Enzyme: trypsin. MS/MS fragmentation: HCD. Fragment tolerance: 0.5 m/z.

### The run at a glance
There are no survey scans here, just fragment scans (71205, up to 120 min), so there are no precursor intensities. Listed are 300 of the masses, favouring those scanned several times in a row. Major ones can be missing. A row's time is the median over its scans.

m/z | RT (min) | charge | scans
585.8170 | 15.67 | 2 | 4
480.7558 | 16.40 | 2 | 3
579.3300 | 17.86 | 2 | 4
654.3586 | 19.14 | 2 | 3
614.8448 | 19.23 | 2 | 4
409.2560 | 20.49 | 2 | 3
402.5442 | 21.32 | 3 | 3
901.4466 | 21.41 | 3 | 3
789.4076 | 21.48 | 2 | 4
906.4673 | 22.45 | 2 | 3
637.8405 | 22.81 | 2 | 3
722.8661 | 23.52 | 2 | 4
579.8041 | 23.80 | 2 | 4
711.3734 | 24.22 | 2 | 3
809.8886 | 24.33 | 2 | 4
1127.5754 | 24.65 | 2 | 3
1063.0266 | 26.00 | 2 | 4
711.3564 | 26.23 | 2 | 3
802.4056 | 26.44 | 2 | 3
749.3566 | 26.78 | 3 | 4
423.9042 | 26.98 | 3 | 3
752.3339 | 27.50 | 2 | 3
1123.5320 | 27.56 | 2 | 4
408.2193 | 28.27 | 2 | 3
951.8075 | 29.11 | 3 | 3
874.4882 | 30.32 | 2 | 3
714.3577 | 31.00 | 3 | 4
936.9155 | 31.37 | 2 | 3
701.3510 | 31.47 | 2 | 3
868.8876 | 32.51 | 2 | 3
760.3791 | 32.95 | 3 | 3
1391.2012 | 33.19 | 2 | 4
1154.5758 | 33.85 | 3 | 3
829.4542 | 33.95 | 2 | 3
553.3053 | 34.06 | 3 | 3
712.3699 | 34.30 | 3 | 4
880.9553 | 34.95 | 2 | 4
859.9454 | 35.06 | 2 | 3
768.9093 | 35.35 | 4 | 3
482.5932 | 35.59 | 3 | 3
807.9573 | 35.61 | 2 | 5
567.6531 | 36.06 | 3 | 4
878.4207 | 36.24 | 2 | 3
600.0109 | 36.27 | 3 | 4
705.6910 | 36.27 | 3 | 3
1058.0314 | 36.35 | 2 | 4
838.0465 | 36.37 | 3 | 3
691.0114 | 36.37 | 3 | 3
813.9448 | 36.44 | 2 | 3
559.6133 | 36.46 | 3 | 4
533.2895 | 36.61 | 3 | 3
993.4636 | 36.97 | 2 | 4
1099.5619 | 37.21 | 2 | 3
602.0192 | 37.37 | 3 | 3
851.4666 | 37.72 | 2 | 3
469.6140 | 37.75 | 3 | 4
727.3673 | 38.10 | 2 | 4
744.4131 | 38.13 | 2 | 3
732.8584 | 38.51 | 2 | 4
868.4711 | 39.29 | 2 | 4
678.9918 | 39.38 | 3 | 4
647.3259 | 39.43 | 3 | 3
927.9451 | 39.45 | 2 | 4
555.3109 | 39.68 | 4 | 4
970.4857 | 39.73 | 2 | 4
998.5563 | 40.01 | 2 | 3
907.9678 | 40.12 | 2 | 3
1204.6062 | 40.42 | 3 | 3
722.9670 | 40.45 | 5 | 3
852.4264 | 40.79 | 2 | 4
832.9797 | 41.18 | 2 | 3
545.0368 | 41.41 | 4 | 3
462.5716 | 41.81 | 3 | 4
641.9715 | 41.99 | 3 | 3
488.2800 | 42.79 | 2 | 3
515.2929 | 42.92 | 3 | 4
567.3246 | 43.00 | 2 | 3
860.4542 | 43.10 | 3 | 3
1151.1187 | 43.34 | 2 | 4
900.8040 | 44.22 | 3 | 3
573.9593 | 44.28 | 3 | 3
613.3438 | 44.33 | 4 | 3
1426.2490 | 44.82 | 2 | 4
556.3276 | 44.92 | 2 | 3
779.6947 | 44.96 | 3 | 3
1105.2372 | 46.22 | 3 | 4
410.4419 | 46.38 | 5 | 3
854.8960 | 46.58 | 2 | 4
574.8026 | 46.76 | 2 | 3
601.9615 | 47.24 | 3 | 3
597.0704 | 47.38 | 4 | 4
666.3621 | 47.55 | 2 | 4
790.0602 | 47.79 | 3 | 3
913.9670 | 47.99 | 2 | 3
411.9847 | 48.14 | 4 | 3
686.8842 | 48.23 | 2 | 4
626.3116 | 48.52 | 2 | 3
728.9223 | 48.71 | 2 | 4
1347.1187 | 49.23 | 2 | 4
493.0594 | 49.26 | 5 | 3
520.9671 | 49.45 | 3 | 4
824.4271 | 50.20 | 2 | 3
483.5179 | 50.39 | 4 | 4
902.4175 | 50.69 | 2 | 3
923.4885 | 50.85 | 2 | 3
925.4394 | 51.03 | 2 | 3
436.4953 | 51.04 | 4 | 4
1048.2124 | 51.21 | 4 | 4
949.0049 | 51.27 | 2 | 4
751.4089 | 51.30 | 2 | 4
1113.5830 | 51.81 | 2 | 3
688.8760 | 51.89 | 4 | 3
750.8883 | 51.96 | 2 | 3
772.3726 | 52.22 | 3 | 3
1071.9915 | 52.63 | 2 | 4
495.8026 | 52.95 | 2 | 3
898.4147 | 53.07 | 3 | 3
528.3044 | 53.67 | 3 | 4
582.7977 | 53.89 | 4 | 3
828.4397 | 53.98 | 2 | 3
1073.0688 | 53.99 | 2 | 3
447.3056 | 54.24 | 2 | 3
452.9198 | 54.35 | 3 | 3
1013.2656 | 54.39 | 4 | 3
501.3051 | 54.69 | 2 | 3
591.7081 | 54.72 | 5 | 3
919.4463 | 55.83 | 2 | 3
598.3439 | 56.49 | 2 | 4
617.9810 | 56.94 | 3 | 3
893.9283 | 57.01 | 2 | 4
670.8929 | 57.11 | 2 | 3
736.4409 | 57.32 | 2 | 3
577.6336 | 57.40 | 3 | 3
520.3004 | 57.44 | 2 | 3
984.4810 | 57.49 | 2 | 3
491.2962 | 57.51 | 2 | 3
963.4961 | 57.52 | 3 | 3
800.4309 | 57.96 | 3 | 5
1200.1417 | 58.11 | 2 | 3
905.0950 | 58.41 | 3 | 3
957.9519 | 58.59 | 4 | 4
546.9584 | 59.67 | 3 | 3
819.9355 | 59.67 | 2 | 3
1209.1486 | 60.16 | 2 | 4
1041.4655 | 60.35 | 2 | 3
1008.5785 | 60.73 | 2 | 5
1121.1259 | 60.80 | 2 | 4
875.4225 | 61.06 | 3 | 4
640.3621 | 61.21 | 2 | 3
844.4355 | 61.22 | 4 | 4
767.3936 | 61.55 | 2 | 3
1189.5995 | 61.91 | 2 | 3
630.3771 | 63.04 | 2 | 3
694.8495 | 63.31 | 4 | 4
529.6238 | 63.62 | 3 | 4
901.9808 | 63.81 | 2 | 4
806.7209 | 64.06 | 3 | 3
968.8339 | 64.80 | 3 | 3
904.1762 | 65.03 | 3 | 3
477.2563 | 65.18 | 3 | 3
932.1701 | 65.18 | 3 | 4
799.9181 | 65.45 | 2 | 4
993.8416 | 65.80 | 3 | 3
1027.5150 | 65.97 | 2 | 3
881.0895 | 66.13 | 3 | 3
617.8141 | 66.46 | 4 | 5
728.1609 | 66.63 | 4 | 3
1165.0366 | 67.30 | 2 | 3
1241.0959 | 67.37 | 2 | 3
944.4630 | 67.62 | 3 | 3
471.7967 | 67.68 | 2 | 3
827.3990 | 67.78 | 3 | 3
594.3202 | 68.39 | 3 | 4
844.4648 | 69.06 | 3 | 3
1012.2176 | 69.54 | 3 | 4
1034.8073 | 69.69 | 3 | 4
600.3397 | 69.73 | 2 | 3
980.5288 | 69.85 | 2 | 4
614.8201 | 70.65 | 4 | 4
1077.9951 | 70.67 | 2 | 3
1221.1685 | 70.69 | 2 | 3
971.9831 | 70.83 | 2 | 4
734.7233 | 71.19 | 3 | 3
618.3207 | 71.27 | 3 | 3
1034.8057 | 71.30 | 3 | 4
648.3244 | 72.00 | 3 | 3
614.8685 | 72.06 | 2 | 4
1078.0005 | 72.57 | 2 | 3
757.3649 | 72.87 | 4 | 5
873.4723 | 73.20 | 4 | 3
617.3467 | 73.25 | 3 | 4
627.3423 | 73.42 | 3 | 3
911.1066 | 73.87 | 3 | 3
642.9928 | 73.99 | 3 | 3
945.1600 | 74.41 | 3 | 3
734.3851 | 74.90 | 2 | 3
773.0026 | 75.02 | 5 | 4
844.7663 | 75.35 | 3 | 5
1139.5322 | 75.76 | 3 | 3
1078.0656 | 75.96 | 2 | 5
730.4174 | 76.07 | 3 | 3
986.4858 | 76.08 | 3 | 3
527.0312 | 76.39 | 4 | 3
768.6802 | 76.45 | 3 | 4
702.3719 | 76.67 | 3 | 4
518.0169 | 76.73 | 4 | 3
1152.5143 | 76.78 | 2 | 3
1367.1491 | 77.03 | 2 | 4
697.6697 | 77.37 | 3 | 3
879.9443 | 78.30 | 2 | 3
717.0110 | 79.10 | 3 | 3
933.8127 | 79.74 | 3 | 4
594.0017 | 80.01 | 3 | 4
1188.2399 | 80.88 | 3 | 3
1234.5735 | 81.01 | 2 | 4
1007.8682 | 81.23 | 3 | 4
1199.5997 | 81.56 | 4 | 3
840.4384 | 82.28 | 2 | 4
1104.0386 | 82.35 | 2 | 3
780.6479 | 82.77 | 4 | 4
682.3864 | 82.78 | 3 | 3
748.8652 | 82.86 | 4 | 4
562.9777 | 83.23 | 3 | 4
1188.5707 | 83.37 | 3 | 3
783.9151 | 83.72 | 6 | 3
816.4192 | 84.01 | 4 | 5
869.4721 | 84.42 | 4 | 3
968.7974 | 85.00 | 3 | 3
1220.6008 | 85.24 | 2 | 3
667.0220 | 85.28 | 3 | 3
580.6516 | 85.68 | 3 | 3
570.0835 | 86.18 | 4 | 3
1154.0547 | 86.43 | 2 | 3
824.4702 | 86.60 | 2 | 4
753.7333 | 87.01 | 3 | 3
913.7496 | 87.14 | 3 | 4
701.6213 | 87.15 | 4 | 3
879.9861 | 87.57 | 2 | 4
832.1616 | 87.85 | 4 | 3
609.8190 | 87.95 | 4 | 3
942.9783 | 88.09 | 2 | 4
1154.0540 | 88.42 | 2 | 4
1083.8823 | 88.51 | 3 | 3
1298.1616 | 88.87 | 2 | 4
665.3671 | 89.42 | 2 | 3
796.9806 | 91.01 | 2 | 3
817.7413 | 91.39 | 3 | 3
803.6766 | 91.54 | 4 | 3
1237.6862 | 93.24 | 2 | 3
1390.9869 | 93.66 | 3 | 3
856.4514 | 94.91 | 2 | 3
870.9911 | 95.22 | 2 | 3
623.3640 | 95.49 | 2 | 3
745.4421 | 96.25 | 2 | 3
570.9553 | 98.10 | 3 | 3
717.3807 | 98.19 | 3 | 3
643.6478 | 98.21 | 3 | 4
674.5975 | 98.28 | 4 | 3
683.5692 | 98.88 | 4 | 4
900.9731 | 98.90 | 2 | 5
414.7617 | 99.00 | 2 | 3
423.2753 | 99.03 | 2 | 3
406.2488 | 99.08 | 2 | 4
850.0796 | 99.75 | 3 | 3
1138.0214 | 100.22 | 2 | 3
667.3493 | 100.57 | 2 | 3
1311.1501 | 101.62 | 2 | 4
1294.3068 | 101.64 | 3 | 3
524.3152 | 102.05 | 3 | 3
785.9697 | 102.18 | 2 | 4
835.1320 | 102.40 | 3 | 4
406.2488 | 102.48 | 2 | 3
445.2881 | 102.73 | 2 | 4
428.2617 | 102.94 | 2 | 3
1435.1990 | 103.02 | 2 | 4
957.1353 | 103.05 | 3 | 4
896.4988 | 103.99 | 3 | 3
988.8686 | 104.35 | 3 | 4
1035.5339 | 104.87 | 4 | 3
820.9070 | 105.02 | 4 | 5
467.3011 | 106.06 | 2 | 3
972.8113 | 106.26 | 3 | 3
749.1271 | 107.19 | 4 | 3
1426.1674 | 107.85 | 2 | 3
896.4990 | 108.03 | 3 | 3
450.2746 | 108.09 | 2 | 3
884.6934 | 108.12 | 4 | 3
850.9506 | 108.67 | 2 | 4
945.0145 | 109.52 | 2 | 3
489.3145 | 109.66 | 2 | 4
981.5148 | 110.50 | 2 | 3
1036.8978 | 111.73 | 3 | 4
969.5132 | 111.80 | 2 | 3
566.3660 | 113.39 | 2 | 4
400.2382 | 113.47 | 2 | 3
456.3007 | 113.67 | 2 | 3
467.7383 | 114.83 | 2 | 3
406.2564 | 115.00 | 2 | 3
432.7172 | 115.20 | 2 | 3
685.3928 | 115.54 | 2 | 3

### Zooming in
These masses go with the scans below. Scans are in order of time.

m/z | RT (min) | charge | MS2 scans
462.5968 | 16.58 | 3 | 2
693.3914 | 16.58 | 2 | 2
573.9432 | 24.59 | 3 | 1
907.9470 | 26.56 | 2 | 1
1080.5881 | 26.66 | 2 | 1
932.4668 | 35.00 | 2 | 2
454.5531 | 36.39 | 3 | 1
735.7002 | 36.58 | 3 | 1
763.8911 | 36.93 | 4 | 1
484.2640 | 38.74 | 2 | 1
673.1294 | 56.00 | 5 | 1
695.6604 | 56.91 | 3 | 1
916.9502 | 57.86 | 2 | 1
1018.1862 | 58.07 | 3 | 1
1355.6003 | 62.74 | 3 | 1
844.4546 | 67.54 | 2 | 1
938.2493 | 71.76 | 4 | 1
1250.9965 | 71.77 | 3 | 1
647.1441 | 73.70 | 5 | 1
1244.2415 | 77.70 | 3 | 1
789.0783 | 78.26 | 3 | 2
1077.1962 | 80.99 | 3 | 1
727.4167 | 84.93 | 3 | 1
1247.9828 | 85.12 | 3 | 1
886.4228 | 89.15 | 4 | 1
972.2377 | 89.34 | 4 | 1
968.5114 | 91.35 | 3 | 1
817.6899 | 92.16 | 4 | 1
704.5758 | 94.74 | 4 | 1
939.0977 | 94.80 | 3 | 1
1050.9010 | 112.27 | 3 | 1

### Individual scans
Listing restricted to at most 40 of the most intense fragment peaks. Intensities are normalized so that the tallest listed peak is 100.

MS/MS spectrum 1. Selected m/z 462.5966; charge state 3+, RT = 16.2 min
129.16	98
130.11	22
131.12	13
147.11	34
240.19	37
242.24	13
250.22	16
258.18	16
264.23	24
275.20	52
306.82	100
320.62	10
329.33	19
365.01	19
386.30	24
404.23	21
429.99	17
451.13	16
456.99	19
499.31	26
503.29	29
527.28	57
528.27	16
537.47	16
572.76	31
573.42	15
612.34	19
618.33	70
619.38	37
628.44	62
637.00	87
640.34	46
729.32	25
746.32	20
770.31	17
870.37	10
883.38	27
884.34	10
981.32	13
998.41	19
Possible peptides:
* LQREIQDVEKK (99%)
Fragment annotation: 129.16 y1-H2O; 147.11 y1; 242.24 b2; 258.18 y2-NH3; 264.23 b4 2+; 275.20 y2; 320.62 b5 2+; 386.30 y3-H2O; 404.23 y3; 499.31 a4; 503.29 y4; 527.28 b4; 528.27 b4 isotope; 572.76 y9 2+; 618.33 y5; 619.38 y5 isotope; 637.00 y10 2+; 640.34 b5; 729.32 y6-NH3; 746.32 y6; 883.38 b7; 884.34 b7 isotope

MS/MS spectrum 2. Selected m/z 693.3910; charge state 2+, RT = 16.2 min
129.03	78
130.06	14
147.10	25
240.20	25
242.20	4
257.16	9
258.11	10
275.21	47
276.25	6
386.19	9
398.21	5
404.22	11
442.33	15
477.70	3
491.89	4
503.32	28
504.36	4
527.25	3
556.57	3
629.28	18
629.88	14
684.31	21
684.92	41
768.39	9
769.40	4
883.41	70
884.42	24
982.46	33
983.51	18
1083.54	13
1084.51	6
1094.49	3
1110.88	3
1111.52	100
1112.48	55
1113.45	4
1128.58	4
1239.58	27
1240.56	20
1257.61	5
The same neutral mass as scan 1, at another charge and at about the same time. The peaks in common include scan 1's b2, b4, b7, y1, y2, y3 and y4.
Possible peptides:
* LQREIQDVEKK (99%)
Fragment annotation: 129.03 y1-H2O; 147.10 y1; 242.20 b2; 257.16 y2-H2O; 258.11 y2-NH3; 275.21 y2; 386.19 y3-H2O; 398.21 b3; 404.22 y3; 442.33 b7 2+; 491.89 b8 2+; 503.32 y4; 504.36 y4 isotope; 527.25 b4; 684.31 parent-H2O 2+; 768.39 b6; 769.40 b6 isotope; 883.41 b7; 884.42 b7 isotope; 982.46 b8; 983.51 b8 isotope; 1083.54 a9; 1094.49 b9-NH3; 1111.52 b9; 1112.48 b9 isotope; 1239.58 b10; 1240.56 b10 isotope

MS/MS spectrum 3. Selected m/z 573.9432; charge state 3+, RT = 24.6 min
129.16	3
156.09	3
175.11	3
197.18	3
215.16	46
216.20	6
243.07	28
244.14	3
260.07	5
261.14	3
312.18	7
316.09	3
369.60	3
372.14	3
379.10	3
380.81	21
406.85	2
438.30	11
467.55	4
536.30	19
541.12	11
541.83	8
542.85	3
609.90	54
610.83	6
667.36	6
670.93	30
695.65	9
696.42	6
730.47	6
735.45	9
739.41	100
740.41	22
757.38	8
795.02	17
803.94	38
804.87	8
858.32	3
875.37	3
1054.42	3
Possible peptides:
* IESGDFPVN[+0.9840]EYRRH (98%)
Fragment annotation: 156.09 y1; 215.16 a2; 243.07 b2; 380.81 y5 2+; 438.30 y6 2+; 609.90 y9 2+; 667.36 y10 2+; 695.65 y11 2+ or b12-H2O 2+; 730.47 y12-H2O 2+; 739.41 y12 2+; 795.02 y13-H2O 2+; 803.94 y13 2+; 858.32 y6-NH3; 875.37 y6

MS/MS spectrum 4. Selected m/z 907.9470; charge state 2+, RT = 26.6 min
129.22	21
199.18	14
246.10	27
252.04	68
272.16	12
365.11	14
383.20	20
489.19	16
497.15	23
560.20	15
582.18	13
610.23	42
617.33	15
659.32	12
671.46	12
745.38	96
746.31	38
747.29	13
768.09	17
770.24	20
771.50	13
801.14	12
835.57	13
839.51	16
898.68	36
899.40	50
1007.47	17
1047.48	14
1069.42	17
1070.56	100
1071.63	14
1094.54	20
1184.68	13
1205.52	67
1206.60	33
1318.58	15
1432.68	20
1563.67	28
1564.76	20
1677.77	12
Possible peptides:
* HNMNIGTWDEKGSVVK (99%)
Fragment annotation: 246.10 y2; 252.04 b2; 365.11 b3-H2O; 383.20 b3; 489.19 y5; 497.15 b4; 582.18 a5; 610.23 b5; 617.33 y6; 768.09 b7; 839.51 y15 2+; 898.68 parent-H2O 2+; 1047.48 y9; 1069.42 b9; 1205.52 y11; 1206.60 y11 isotope; 1318.58 y12; 1432.68 y13; 1563.67 y14; 1564.76 y14 isotope; 1677.77 y15

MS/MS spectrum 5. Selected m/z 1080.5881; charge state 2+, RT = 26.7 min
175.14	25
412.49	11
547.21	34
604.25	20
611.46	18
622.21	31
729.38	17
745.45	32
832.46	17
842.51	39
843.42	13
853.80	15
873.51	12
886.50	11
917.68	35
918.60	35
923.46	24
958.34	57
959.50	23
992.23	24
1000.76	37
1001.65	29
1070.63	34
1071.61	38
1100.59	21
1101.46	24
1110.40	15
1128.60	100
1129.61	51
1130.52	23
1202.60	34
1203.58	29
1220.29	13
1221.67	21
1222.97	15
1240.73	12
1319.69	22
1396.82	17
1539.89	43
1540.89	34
Possible peptides: unidentified

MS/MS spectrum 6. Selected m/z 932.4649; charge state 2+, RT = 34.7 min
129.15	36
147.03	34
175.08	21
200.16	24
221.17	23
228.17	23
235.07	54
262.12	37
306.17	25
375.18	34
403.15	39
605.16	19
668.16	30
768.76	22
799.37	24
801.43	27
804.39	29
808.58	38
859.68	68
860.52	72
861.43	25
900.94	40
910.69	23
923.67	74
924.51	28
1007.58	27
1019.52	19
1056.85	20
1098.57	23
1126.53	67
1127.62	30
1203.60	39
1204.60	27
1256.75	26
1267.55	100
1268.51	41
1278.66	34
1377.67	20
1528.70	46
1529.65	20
Possible peptides:
* TFGAEDSHKFVNGVLDK (90%)
Fragment annotation: 129.15 y1-H2O; 147.03 y1; 221.17 a2; 262.12 y2; 306.17 b3; 375.18 y3; 799.37 y15-H2O 2+; 808.58 y15 2+; 859.68 b16 2+; 923.67 parent-H2O 2+; 1019.52 y9

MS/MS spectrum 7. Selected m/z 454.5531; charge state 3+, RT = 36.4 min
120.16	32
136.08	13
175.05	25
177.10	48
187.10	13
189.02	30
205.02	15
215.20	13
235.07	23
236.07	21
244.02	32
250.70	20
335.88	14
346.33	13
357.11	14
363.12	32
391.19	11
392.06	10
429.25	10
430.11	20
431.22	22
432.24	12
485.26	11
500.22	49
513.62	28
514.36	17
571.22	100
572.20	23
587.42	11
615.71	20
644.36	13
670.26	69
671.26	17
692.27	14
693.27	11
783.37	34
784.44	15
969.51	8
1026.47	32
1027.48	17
Possible peptides:
* MGFGGELVAHGMR (99%)
Fragment annotation: 120.16 immonium F; 175.05 y1; 189.02 b2; 250.70 y4 2+; 335.88 y6 2+; 363.12 y3; 485.26 y9 2+; 500.22 y4; 513.62 y10 2+; 571.22 y5; 572.20 y5 isotope; 587.42 y11 2+; 615.71 y12 2+; 670.26 y6; 671.26 y6 isotope; 692.27 b7; 783.37 y7; 784.44 y7 isotope; 969.51 y9; 1026.47 y10; 1027.48 y10 isotope

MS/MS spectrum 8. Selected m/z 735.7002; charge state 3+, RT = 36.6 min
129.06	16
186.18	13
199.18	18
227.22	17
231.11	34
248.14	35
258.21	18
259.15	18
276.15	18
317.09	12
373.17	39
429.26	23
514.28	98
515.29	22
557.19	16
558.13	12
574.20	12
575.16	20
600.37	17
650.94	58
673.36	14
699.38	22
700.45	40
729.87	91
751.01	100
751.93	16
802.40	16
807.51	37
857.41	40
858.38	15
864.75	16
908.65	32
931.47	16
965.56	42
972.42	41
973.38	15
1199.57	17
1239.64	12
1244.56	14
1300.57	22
Possible peptides:
* QFNSDITVTNLDGTGKPANGR (99%)
Fragment annotation: 248.14 a2; 259.15 b2-NH3; 276.15 b2; 429.26 y9 2+; 514.28 y5; 515.29 y5 isotope; 574.20 b5-H2O; 575.16 b5-NH3; 600.37 y12 2+; 650.94 y13 2+; 699.38 y7; 700.45 y14 2+; 729.87 parent-H2O 3+; 751.01 y15 2+; 807.51 y16 2+; 857.41 y9; 858.38 y9 isotope; 864.75 y17 2+; 908.65 y18 2+; 965.56 y19 2+; 972.42 y10; 973.38 y10 isotope; 1199.57 y12; 1300.57 y13

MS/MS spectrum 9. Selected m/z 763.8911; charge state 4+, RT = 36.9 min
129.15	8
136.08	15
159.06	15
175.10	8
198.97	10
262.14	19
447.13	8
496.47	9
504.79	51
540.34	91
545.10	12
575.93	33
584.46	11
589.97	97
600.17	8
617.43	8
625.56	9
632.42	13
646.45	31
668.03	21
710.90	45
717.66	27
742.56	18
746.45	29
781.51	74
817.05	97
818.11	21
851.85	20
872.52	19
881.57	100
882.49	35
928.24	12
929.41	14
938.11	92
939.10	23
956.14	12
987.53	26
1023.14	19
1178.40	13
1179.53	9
Possible peptides:
* ADWQVRHDAVLEAGGLHIIGTERHESR (99%)
Fragment annotation: 159.06 immonium W; 175.10 y1; 262.14 y2; 447.13 b7 2+; 504.79 b8 2+; 540.34 b9 2+; 545.10 y15 3+; 589.97 b10 2+; 600.17 b5; 646.45 b11 2+; 668.03 y11 2+; 710.90 b12 2+; 746.45 b13 2+; 781.51 y14 2+; 817.05 y15 2+; 851.85 y23 3+ or b16-NH3 2+; 872.52 y16-H2O 2+; 881.57 y16 2+; 938.11 y17 2+; 987.53 y18 2+; 1023.14 y19 2+; 1178.40 b10; 1179.53 b10 isotope

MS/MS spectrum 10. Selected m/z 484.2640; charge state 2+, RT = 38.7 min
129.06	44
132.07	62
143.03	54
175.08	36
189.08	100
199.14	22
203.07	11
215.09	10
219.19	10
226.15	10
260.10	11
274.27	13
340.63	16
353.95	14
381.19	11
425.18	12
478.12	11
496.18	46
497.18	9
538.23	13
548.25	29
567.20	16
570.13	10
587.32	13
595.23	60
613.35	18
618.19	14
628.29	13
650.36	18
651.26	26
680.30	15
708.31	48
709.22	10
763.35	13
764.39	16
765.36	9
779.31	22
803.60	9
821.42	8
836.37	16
Possible peptides:
* AATHDVLAGL (99%)
Fragment annotation: 132.07 y1; 143.03 b2; 189.08 y2; 226.15 b3-H2O; 260.10 y3; 381.19 b4; 478.12 b5-H2O; 496.18 b5; 497.18 b5 isotope; 567.20 a6; 587.32 y6; 595.23 b6; 680.30 a7; 708.31 b7; 709.22 b7 isotope; 779.31 b8; 836.37 b9

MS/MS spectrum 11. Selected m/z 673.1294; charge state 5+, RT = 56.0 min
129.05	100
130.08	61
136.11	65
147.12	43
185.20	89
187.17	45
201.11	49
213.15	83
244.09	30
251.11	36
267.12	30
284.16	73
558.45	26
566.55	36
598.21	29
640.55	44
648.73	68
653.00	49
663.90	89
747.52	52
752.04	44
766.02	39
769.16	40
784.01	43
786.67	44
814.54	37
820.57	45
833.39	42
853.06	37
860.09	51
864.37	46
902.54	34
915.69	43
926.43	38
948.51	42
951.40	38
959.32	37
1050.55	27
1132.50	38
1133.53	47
Possible peptides: unknown

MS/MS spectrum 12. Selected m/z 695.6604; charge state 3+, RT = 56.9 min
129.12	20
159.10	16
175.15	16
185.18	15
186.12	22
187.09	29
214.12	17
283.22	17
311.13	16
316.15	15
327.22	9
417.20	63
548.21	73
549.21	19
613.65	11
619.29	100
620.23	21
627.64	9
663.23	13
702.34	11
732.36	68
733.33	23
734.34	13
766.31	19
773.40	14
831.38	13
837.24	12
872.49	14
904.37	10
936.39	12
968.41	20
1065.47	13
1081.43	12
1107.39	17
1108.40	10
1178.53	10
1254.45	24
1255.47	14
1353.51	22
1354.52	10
Possible peptides:
* GEEFEGGKASDFVLAMGQGR (90%)
Fragment annotation: 159.10 a2; 175.15 y1; 187.09 b2; 214.12 y2-H2O; 316.15 b3; 417.20 y4; 548.21 y5; 549.21 y5 isotope; 619.29 y6; 620.23 y6 isotope; 627.64 b12 2+ or y18-H2O 3+; 732.36 y7; 733.33 y7 isotope; 831.38 y8; 1107.39 b11; 1108.40 b11 isotope; 1254.45 b12; 1255.47 b12 isotope; 1353.51 b13; 1354.52 b13 isotope

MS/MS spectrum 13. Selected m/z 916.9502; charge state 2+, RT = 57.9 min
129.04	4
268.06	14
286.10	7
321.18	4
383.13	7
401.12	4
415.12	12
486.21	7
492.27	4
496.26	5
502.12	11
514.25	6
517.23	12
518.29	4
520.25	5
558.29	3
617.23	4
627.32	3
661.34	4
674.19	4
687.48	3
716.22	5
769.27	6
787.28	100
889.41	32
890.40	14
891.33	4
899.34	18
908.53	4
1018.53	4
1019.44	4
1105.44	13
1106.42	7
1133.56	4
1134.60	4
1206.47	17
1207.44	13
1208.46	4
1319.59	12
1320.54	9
Possible peptides: not identified

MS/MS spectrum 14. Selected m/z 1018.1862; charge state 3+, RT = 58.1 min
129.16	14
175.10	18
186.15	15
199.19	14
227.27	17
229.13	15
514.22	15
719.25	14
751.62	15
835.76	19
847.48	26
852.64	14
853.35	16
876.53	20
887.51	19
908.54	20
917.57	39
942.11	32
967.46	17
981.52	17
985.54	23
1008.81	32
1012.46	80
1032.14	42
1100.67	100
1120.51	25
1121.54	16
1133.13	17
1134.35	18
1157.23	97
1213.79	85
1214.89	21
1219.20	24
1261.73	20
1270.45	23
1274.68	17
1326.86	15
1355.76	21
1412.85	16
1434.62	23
Possible peptides:
* VENGNIILHTNRTLEEVTGDQMGVTGVR (99%)
Fragment annotation: 175.10 y1; 229.13 b2; 514.22 b5; 719.25 y7; 847.48 y8; 853.35 b8 or b15 2+; 908.54 b16-H2O 2+ or b25 3+; 917.57 b16 2+; 942.11 y26 3+; 967.46 b17 2+; 981.52 y18 2+; 985.54 y27 3+; 1008.81 b18-H2O 2+; 1012.46 parent-H2O 3+; 1032.14 y19 2+; 1100.67 y20 2+; 1120.51 y11; 1121.54 y11 isotope; 1157.23 y21 2+; 1213.79 y22 2+; 1261.73 b23 2+; 1270.45 y23 2+; 1355.76 y25 2+; 1412.85 y26 2+

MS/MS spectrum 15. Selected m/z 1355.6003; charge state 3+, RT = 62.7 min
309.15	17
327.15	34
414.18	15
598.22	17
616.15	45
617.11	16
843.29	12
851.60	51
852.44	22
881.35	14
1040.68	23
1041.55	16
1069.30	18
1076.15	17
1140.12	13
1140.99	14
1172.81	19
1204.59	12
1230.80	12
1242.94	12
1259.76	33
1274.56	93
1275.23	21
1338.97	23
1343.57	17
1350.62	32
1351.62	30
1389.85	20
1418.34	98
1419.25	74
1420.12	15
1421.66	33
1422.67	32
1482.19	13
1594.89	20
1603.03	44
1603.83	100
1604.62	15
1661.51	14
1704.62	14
Possible peptides:
* DEPTQSSDPGSQPNSEEQAGGEERMENFTTNLNQLAR with an M+1 precursor (60%)
* other (40%)
Fragment annotation: 843.29 b8-NH3; 1040.68 y18 2+; 1076.15 y19 2+; 1140.12 y20 2+; 1204.59 y21 2+; 1418.34 y25 2+; 1482.19 y26 2+; 1603.03 y29 2+

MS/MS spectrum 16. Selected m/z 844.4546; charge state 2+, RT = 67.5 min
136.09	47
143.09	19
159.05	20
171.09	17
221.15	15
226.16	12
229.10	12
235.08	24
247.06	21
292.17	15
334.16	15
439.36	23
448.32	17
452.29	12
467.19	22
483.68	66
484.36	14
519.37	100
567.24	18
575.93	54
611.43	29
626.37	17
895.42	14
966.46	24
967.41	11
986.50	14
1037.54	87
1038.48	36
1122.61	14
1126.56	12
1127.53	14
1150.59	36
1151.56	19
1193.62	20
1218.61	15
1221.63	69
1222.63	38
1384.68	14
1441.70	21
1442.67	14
Possible peptides:
* RIINEPTAAALAYGLD (35%)
* RIINEPTAAAIAYGLD (30%)
* RLLNEPTAAAIAYGLD (30%)
Fragment annotation (first sequence): 136.09 immonium Y; 229.10 y2-H2O; 247.06 y2; 448.32 b8 2+; 467.19 y4; 483.68 b9 2+; 519.37 b10 2+; 575.93 b11 2+; 611.43 b12 2+; 626.37 b5; 895.42 b8; 966.46 b9; 967.41 b9 isotope; 1037.54 b10; 1038.48 b10 isotope; 1122.61 a11; 1150.59 b11; 1151.56 b11 isotope; 1193.62 a12; 1221.63 b12; 1222.63 b12 isotope; 1384.68 b13; 1441.70 b14; 1442.67 b14 isotope

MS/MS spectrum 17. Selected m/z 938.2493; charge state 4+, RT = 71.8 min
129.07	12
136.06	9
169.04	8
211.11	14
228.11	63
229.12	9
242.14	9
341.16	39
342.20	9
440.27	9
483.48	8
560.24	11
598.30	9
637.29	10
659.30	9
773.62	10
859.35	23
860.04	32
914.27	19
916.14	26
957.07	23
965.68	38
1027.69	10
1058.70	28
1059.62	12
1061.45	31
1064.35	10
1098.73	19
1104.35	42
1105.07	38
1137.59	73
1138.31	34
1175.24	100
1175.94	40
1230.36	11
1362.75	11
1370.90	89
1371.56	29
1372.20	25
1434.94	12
Possible peptides:
* VQLVETVIKPALANGTWVIGDRHDLSTQAYQGGGR (90%)
Fragment annotation: 136.06 immonium Y; 211.11 b2-NH3; 228.11 b2; 341.16 b3; 440.27 b4; 637.29 y6; 773.62 y14 2+; 859.35 y16 2+; 914.27 y26 3+; 916.14 y17 2+; 965.68 y18 2+; 1027.69 y29 3+; 1058.70 y19 2+; 1061.45 y30 3+; 1104.35 y31 3+; 1137.59 y11 or y21 2+; 1175.24 y33 3+; 1230.36 y23 2+; 1362.75 b13; 1370.90 y26 2+; 1371.56 y13-H2O; 1434.94 y27 2+

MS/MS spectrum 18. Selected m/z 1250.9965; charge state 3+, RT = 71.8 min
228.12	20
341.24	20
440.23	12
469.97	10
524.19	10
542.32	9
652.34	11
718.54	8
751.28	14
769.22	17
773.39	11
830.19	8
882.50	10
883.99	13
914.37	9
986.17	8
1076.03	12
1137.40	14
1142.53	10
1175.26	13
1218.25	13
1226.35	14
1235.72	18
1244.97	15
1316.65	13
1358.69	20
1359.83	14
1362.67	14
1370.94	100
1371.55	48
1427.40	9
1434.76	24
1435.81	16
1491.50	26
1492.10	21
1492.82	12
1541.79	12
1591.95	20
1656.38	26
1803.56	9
Possible peptides:
* VQLVETVIKPALANGTWVIGDRHDLSTQAYQGGGR with an M+1 precursor (70%)
* VQLVETVIKPALAN[+0.9840]GTWVIGDRHDLSTQAYQGGGR (20%)
Fragment annotation (first sequence): 228.12 b2; 341.24 b3; 440.23 b4; 652.34 b6-H2O; 751.28 b7-H2O; 769.22 b7; 773.39 y14 2+; 882.50 b8; 914.37 y26 3+; 1137.40 y11 or y21 2+; 1175.26 y33 3+; 1244.97 parent-H2O 3+; 1362.67 b13; 1370.94 y26 2+; 1371.55 y13-H2O; 1434.76 y27 2+; 1491.50 y28 2+

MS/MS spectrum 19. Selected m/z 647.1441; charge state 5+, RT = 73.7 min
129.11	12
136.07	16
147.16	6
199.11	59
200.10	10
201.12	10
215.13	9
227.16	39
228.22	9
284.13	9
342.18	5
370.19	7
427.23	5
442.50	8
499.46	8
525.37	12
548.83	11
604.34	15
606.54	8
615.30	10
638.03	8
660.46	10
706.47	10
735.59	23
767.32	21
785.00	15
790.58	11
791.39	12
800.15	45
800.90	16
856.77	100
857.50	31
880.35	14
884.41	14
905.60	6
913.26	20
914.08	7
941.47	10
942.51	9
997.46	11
Possible peptides:
* MRTSQYLLSTLKETPADAEVISHQLMLR (90%)
Fragment annotation: 136.07 immonium Y; 499.46 y8 2+; 548.83 y9 2+; 604.34 b5; 660.46 y5; 706.47 y12 2+; 767.32 b6; 785.00 y21 3+; 790.58 y14 2+; 880.35 b7; 884.41 y7; 905.60 y16 2+; 997.46 y8

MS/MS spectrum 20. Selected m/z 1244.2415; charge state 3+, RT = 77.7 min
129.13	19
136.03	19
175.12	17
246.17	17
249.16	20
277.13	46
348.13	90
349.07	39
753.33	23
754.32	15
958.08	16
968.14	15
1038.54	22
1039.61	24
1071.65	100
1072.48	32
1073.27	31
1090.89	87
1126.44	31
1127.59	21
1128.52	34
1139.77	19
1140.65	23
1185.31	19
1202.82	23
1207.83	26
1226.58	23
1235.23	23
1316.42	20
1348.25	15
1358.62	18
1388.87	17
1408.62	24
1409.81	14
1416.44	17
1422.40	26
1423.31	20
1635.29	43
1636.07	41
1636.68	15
Possible peptides:
* IYALPEMSEEDGYKVADLEVKYGEMDGYSAEAR with an M+2 precursor (90%)
Fragment annotation: 136.03 immonium Y; 175.12 y1; 246.17 y2; 249.16 a2; 277.13 b2; 348.13 b3; 753.33 y7; 958.08 y17-H2O 2+; 1128.52 y10; 1185.31 y11; 1226.58 y22 2+; 1348.25 y24 2+; 1422.40 b25-H2O 2+

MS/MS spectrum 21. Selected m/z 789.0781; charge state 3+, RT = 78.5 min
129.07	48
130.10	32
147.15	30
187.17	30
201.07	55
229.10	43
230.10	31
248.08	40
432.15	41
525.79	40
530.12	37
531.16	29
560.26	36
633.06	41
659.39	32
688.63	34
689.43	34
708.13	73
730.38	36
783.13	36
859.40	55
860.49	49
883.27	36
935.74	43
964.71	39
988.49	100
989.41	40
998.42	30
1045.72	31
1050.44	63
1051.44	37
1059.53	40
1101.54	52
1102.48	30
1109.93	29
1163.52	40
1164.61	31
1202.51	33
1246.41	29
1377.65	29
Possible peptides:
* GADLRYNMELTLEEAVRGVTK (99%)
Fragment annotation: 129.07 b2 or y1-H2O; 147.15 y1; 248.08 y2; 560.26 y5; 633.06 b11 2+; 659.39 y6; 708.13 y18 3+; 730.38 y7; 783.13 parent-H2O 3+; 859.40 y8; 988.49 y9; 989.41 y9 isotope; 1050.44 b9; 1051.44 b9 isotope; 1059.53 b19 2+; 1101.54 y10; 1102.48 y10 isotope; 1109.93 b20 2+ or y19-H2O 2+; 1163.52 b10; 1164.61 b10 isotope; 1202.51 y11; 1246.41 b11-H2O; 1377.65 b12

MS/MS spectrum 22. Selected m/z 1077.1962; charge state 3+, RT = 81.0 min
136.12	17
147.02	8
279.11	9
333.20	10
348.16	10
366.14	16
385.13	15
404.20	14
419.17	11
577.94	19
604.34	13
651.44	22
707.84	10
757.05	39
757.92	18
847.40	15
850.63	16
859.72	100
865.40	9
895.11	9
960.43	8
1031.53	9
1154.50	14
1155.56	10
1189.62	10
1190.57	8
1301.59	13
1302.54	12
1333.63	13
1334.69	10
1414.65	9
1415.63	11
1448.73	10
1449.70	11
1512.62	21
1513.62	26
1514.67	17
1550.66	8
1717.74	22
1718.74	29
Possible peptides:
* AARPDIQISSDFIVGFPGETTEDFEKTMK (90%)
Fragment annotation: 147.02 y1; 577.94 b11 2+; 651.44 b12 2+; 707.84 b13 2+; 757.05 y13 2+ or b14 2+; 847.40 b8-H2O; 859.72 b16 2+; 865.40 b8; 1154.50 b11; 1155.56 b11 isotope; 1301.59 b12; 1302.54 b12 isotope; 1414.65 b13; 1415.63 y12; 1512.62 y13; 1513.62 b14; 1514.67 b14 isotope; 1717.74 b16; 1718.74 b16 isotope

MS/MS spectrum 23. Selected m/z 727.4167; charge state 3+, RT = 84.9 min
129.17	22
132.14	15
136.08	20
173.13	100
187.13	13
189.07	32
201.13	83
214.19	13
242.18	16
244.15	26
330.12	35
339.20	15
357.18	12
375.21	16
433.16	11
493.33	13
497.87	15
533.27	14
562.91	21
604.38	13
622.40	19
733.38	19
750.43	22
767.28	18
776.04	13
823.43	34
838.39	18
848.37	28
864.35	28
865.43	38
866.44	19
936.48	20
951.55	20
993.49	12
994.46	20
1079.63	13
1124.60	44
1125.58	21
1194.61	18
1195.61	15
Possible peptides: unknown

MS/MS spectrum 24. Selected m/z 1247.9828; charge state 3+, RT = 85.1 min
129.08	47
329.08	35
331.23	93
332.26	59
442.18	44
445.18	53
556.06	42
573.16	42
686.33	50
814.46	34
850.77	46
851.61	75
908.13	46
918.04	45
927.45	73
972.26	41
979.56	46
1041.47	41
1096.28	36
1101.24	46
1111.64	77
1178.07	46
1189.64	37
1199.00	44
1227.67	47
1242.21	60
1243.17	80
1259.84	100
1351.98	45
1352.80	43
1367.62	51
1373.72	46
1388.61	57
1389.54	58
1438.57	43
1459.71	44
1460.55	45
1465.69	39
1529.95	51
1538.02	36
Possible peptides:
* ISIQLNDGREFDAKLIGSDDQSDIALLQIQNPSK (90%)
Fragment annotation: 129.08 y1-H2O; 331.23 y3; 442.18 b4; 445.18 y4; 573.16 y5; 686.33 y6; 814.46 y7; 927.45 y8; 979.56 b18 2+; 1101.24 y30 3+; 1111.64 y10; 1178.07 y22 2+; 1242.21 parent-H2O 3+; 1259.84 b23 2+; 1351.98 b25 2+; 1388.61 b12; 1389.54 b12 isotope; 1459.71 b13; 1460.55 b13 isotope

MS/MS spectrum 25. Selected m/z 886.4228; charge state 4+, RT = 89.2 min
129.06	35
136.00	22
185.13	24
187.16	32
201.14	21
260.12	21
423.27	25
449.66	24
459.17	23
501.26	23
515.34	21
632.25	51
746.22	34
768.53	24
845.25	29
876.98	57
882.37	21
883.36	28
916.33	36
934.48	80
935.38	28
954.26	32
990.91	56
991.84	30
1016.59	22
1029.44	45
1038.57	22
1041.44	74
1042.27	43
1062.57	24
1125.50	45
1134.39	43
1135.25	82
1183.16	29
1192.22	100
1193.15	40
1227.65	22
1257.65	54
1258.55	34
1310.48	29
Possible peptides:
* MQKEQLSALMDGETLDSELLNELAHNPEMQK (99%)
Fragment annotation: 129.06 y1-H2O; 260.12 b2; 423.27 b7 2+; 449.66 b8-H2O 2+; 459.17 b8 2+; 515.34 b9 2+; 632.25 y5; 746.22 y6; 845.25 b7; 876.98 y15 2+; 883.36 y7; 916.33 b8; 934.48 y16 2+; 954.26 y8; 990.91 y17 2+; 1029.44 b9; 1041.44 y18 2+; 1134.39 y20 2+; 1183.16 y21-H2O 2+; 1192.22 y21 2+; 1257.65 y22 2+; 1310.48 y11

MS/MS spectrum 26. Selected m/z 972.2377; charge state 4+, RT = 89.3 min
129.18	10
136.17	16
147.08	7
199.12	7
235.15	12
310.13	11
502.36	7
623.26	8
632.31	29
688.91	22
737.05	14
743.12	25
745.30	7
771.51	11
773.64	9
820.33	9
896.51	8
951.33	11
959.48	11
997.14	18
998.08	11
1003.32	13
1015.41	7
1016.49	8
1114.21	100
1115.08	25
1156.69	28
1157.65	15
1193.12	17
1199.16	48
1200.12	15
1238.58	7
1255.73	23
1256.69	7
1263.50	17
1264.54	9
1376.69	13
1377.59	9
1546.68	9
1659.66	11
Possible peptides:
* ERPGVMFADMELIGIPHTIVLGDRNLDNDDIEYK (90%)
Fragment annotation: 129.18 y1-H2O; 136.17 immonium Y; 147.08 y1; 310.13 y2; 502.36 b9 2+; 623.26 b11-H2O 2+; 632.31 b11 2+ or b17 3+; 688.91 b12 2+; 743.12 y19 3+; 745.30 b13 2+; 896.51 y7; 959.48 b26 3+; 997.14 y17 2+; 1003.32 b9; 1114.21 y19 2+; 1193.12 b32 3+; 1199.16 y21 2+; 1238.58 y10; 1255.73 y22 2+; 1263.50 b11; 1264.54 b11 isotope; 1376.69 b12 or y24 2+; 1546.68 b14; 1659.66 b15

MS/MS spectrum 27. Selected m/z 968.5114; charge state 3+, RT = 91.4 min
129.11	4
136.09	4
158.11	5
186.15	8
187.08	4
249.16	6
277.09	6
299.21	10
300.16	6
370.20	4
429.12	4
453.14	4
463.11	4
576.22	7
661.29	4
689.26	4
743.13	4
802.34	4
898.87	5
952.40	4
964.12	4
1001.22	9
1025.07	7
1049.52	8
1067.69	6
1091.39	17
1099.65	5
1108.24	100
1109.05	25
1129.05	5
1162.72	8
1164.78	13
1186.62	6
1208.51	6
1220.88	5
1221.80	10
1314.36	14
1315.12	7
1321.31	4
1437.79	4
Possible peptides:
* FEGELIPASQIDRLATLPTYEEAIAR (90%)
Fragment annotation: 136.09 immonium Y; 158.11 y1-NH3; 249.16 a2; 277.09 b2; 463.11 b4; 576.22 b5; 661.29 a6; 689.26 b6; 802.34 y14 2+; 952.40 y8; 1049.52 y9; 1108.24 y20 2+; 1162.72 y10; 1164.78 y21 2+; 1314.36 y24 2+

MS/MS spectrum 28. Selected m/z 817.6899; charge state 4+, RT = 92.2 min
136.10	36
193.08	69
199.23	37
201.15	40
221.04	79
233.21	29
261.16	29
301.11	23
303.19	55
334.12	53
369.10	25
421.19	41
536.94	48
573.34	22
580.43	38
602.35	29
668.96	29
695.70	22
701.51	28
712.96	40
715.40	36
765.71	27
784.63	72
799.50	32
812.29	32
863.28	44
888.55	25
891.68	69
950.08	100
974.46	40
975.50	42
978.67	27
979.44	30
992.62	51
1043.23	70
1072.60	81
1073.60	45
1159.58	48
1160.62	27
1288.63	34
Possible peptides:
* GYLSPYFINKPETGAVELESPFILLADK[+27.9949]K (85%)
* other (15%)
Fragment annotation: 136.10 immonium Y; 193.08 a2; 221.04 b2; 303.19 y2; 334.12 b3; 421.19 b4; 536.94 y9 2+; 580.43 y10 2+; 602.35 y5; 695.70 y19 3+; 701.51 y12 2+; 715.40 y6; 765.71 y13 2+; 784.63 b14 2+; 863.28 y23 3+; 950.08 y25 3+; 975.50 y8; 1043.23 y19 2+; 1072.60 y9; 1073.60 y9 isotope; 1159.58 y10; 1160.62 y10 isotope; 1288.63 y11

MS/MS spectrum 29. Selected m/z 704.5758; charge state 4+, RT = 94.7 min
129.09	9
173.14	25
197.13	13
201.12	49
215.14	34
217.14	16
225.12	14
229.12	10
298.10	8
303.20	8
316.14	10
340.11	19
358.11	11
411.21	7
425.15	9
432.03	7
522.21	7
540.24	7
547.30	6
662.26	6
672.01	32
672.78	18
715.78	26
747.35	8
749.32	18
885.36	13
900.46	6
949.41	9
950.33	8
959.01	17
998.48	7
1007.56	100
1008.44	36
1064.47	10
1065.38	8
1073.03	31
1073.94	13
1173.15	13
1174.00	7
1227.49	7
Possible peptides:
* ELDISIMPFFEHEYDSLSDDEKR (99%)
Fragment annotation: 215.14 a2; 225.12 b2-H2O; 303.20 y2; 340.11 b3-H2O; 358.11 b3; 540.24 b5-H2O; 547.30 y4; 662.26 y5; 672.01 y16 3+; 715.78 y17 3+; 747.35 y12 2+; 749.32 y6; 885.36 y14 2+; 949.41 y8; 959.01 y15 2+; 998.48 y16-H2O 2+; 1007.56 y16 2+; 1064.47 y9; 1065.38 y9 isotope; 1073.03 y17 2+; 1173.15 y19 2+; 1227.49 y10

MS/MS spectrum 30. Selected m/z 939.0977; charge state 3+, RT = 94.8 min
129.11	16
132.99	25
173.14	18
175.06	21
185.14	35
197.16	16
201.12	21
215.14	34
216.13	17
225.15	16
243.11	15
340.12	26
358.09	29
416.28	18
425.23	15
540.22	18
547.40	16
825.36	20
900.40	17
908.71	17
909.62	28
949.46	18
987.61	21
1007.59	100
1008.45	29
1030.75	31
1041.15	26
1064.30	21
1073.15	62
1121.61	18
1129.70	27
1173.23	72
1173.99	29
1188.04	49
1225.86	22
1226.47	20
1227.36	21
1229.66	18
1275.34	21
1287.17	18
The same neutral mass as scan 29, at another charge and at about the same time. The peaks in common include scan 29's b3, y4, y8, y9, y10, y16 2+, y17 2+ and y19 2+.
Possible peptides:
* ELDISIMPFFEHEYDSLSDDEKR (99%)
Fragment annotation: 175.06 y1; 215.14 a2; 225.15 b2-H2O; 243.11 b2; 340.12 b3-H2O; 358.09 b3; 540.22 b5-H2O; 547.40 y4; 949.46 y8; 1007.59 y16 2+; 1064.30 y9; 1073.15 y17 2+; 1129.70 y18 2+; 1173.23 y19 2+; 1227.36 y10; 1229.66 y20 2+; 1287.17 y21 2+

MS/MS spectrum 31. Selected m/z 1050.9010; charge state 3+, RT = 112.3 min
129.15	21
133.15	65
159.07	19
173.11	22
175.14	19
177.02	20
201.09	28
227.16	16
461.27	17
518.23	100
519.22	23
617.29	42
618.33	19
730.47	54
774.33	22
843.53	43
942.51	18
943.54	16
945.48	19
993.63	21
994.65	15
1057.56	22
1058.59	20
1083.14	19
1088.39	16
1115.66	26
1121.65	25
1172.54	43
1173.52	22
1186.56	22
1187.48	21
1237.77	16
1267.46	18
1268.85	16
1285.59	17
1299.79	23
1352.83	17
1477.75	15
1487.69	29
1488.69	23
Possible peptides:
* SIEPLK[+42.0106]VALQDAGLSVSDIDDVILVGGQTR (35%)
* other (65%)
Fragment annotation: 173.11 a2; 175.14 y1; 201.09 b2; 461.27 y4; 518.23 y5; 519.22 y5 isotope; 617.29 y6; 618.33 y6 isotope; 730.47 y7; 843.53 y8; 942.51 y9; 993.63 b9; 994.65 b9 isotope; 1057.56 y10; 1121.65 b10; 1172.54 y11; 1173.52 y11 isotope; 1267.46 b24 2+; 1285.59 y12; 1477.75 b14; 1487.69 y14

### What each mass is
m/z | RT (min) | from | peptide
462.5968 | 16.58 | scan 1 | LQREIQDVEKK
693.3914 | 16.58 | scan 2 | LQREIQDVEKK
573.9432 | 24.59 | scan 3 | IESGDFPVN[+0.9840]EYRRH
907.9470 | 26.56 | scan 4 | HNMNIGTWDEKGSVVK
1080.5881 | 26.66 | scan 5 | not assigned
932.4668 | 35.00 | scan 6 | TFGAEDSHKFVNGVLDK
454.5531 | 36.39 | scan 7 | MGFGGELVAHGMR
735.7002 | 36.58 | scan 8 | QFNSDITVTNLDGTGKPANGR
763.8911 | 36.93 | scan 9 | ADWQVRHDAVLEAGGLHIIGTERHESR
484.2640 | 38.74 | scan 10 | AATHDVLAGL
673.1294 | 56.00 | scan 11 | not assigned
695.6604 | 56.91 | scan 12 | GEEFEGGKASDFVLAMGQGR
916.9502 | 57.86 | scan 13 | not assigned
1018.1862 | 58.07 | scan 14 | VENGNIILHTNRTLEEVTGDQMGVTGVR
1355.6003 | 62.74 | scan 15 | DEPTQSSDPGSQPNSEEQAGGEERMENFTTNLNQLAR with an M+1 precursor (uncertain)
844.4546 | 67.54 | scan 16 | RIINEPTAAALAYGLD (I or L uncertain)
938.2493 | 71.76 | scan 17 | VQLVETVIKPALANGTWVIGDRHDLSTQAYQGGGR
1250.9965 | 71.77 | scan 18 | VQLVETVIKPALANGTWVIGDRHDLSTQAYQGGGR with an M+1 precursor (uncertain)
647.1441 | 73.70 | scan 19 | MRTSQYLLSTLKETPADAEVISHQLMLR
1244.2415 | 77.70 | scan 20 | IYALPEMSEEDGYKVADLEVKYGEMDGYSAEAR with an M+2 precursor
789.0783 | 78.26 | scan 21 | GADLRYNMELTLEEAVRGVTK
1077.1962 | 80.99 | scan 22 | AARPDIQISSDFIVGFPGETTEDFEKTMK
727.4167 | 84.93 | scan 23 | not assigned
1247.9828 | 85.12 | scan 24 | ISIQLNDGREFDAKLIGSDDQSDIALLQIQNPSK
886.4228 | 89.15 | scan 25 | MQKEQLSALMDGETLDSELLNELAHNPEMQK
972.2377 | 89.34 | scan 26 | ERPGVMFADMELIGIPHTIVLGDRNLDNDDIEYK
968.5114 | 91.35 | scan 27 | FEGELIPASQIDRLATLPTYEEAIAR
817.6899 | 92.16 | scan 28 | GYLSPYFINKPETGAVELESPFILLADK[+27.9949]K
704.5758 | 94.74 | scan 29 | ELDISIMPFFEHEYDSLSDDEKR
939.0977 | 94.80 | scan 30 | ELDISIMPFFEHEYDSLSDDEKR
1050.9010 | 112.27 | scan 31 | SIEPLK[+42.0106]VALQDAGLSVSDIDDVILVGGQTR (only a guess)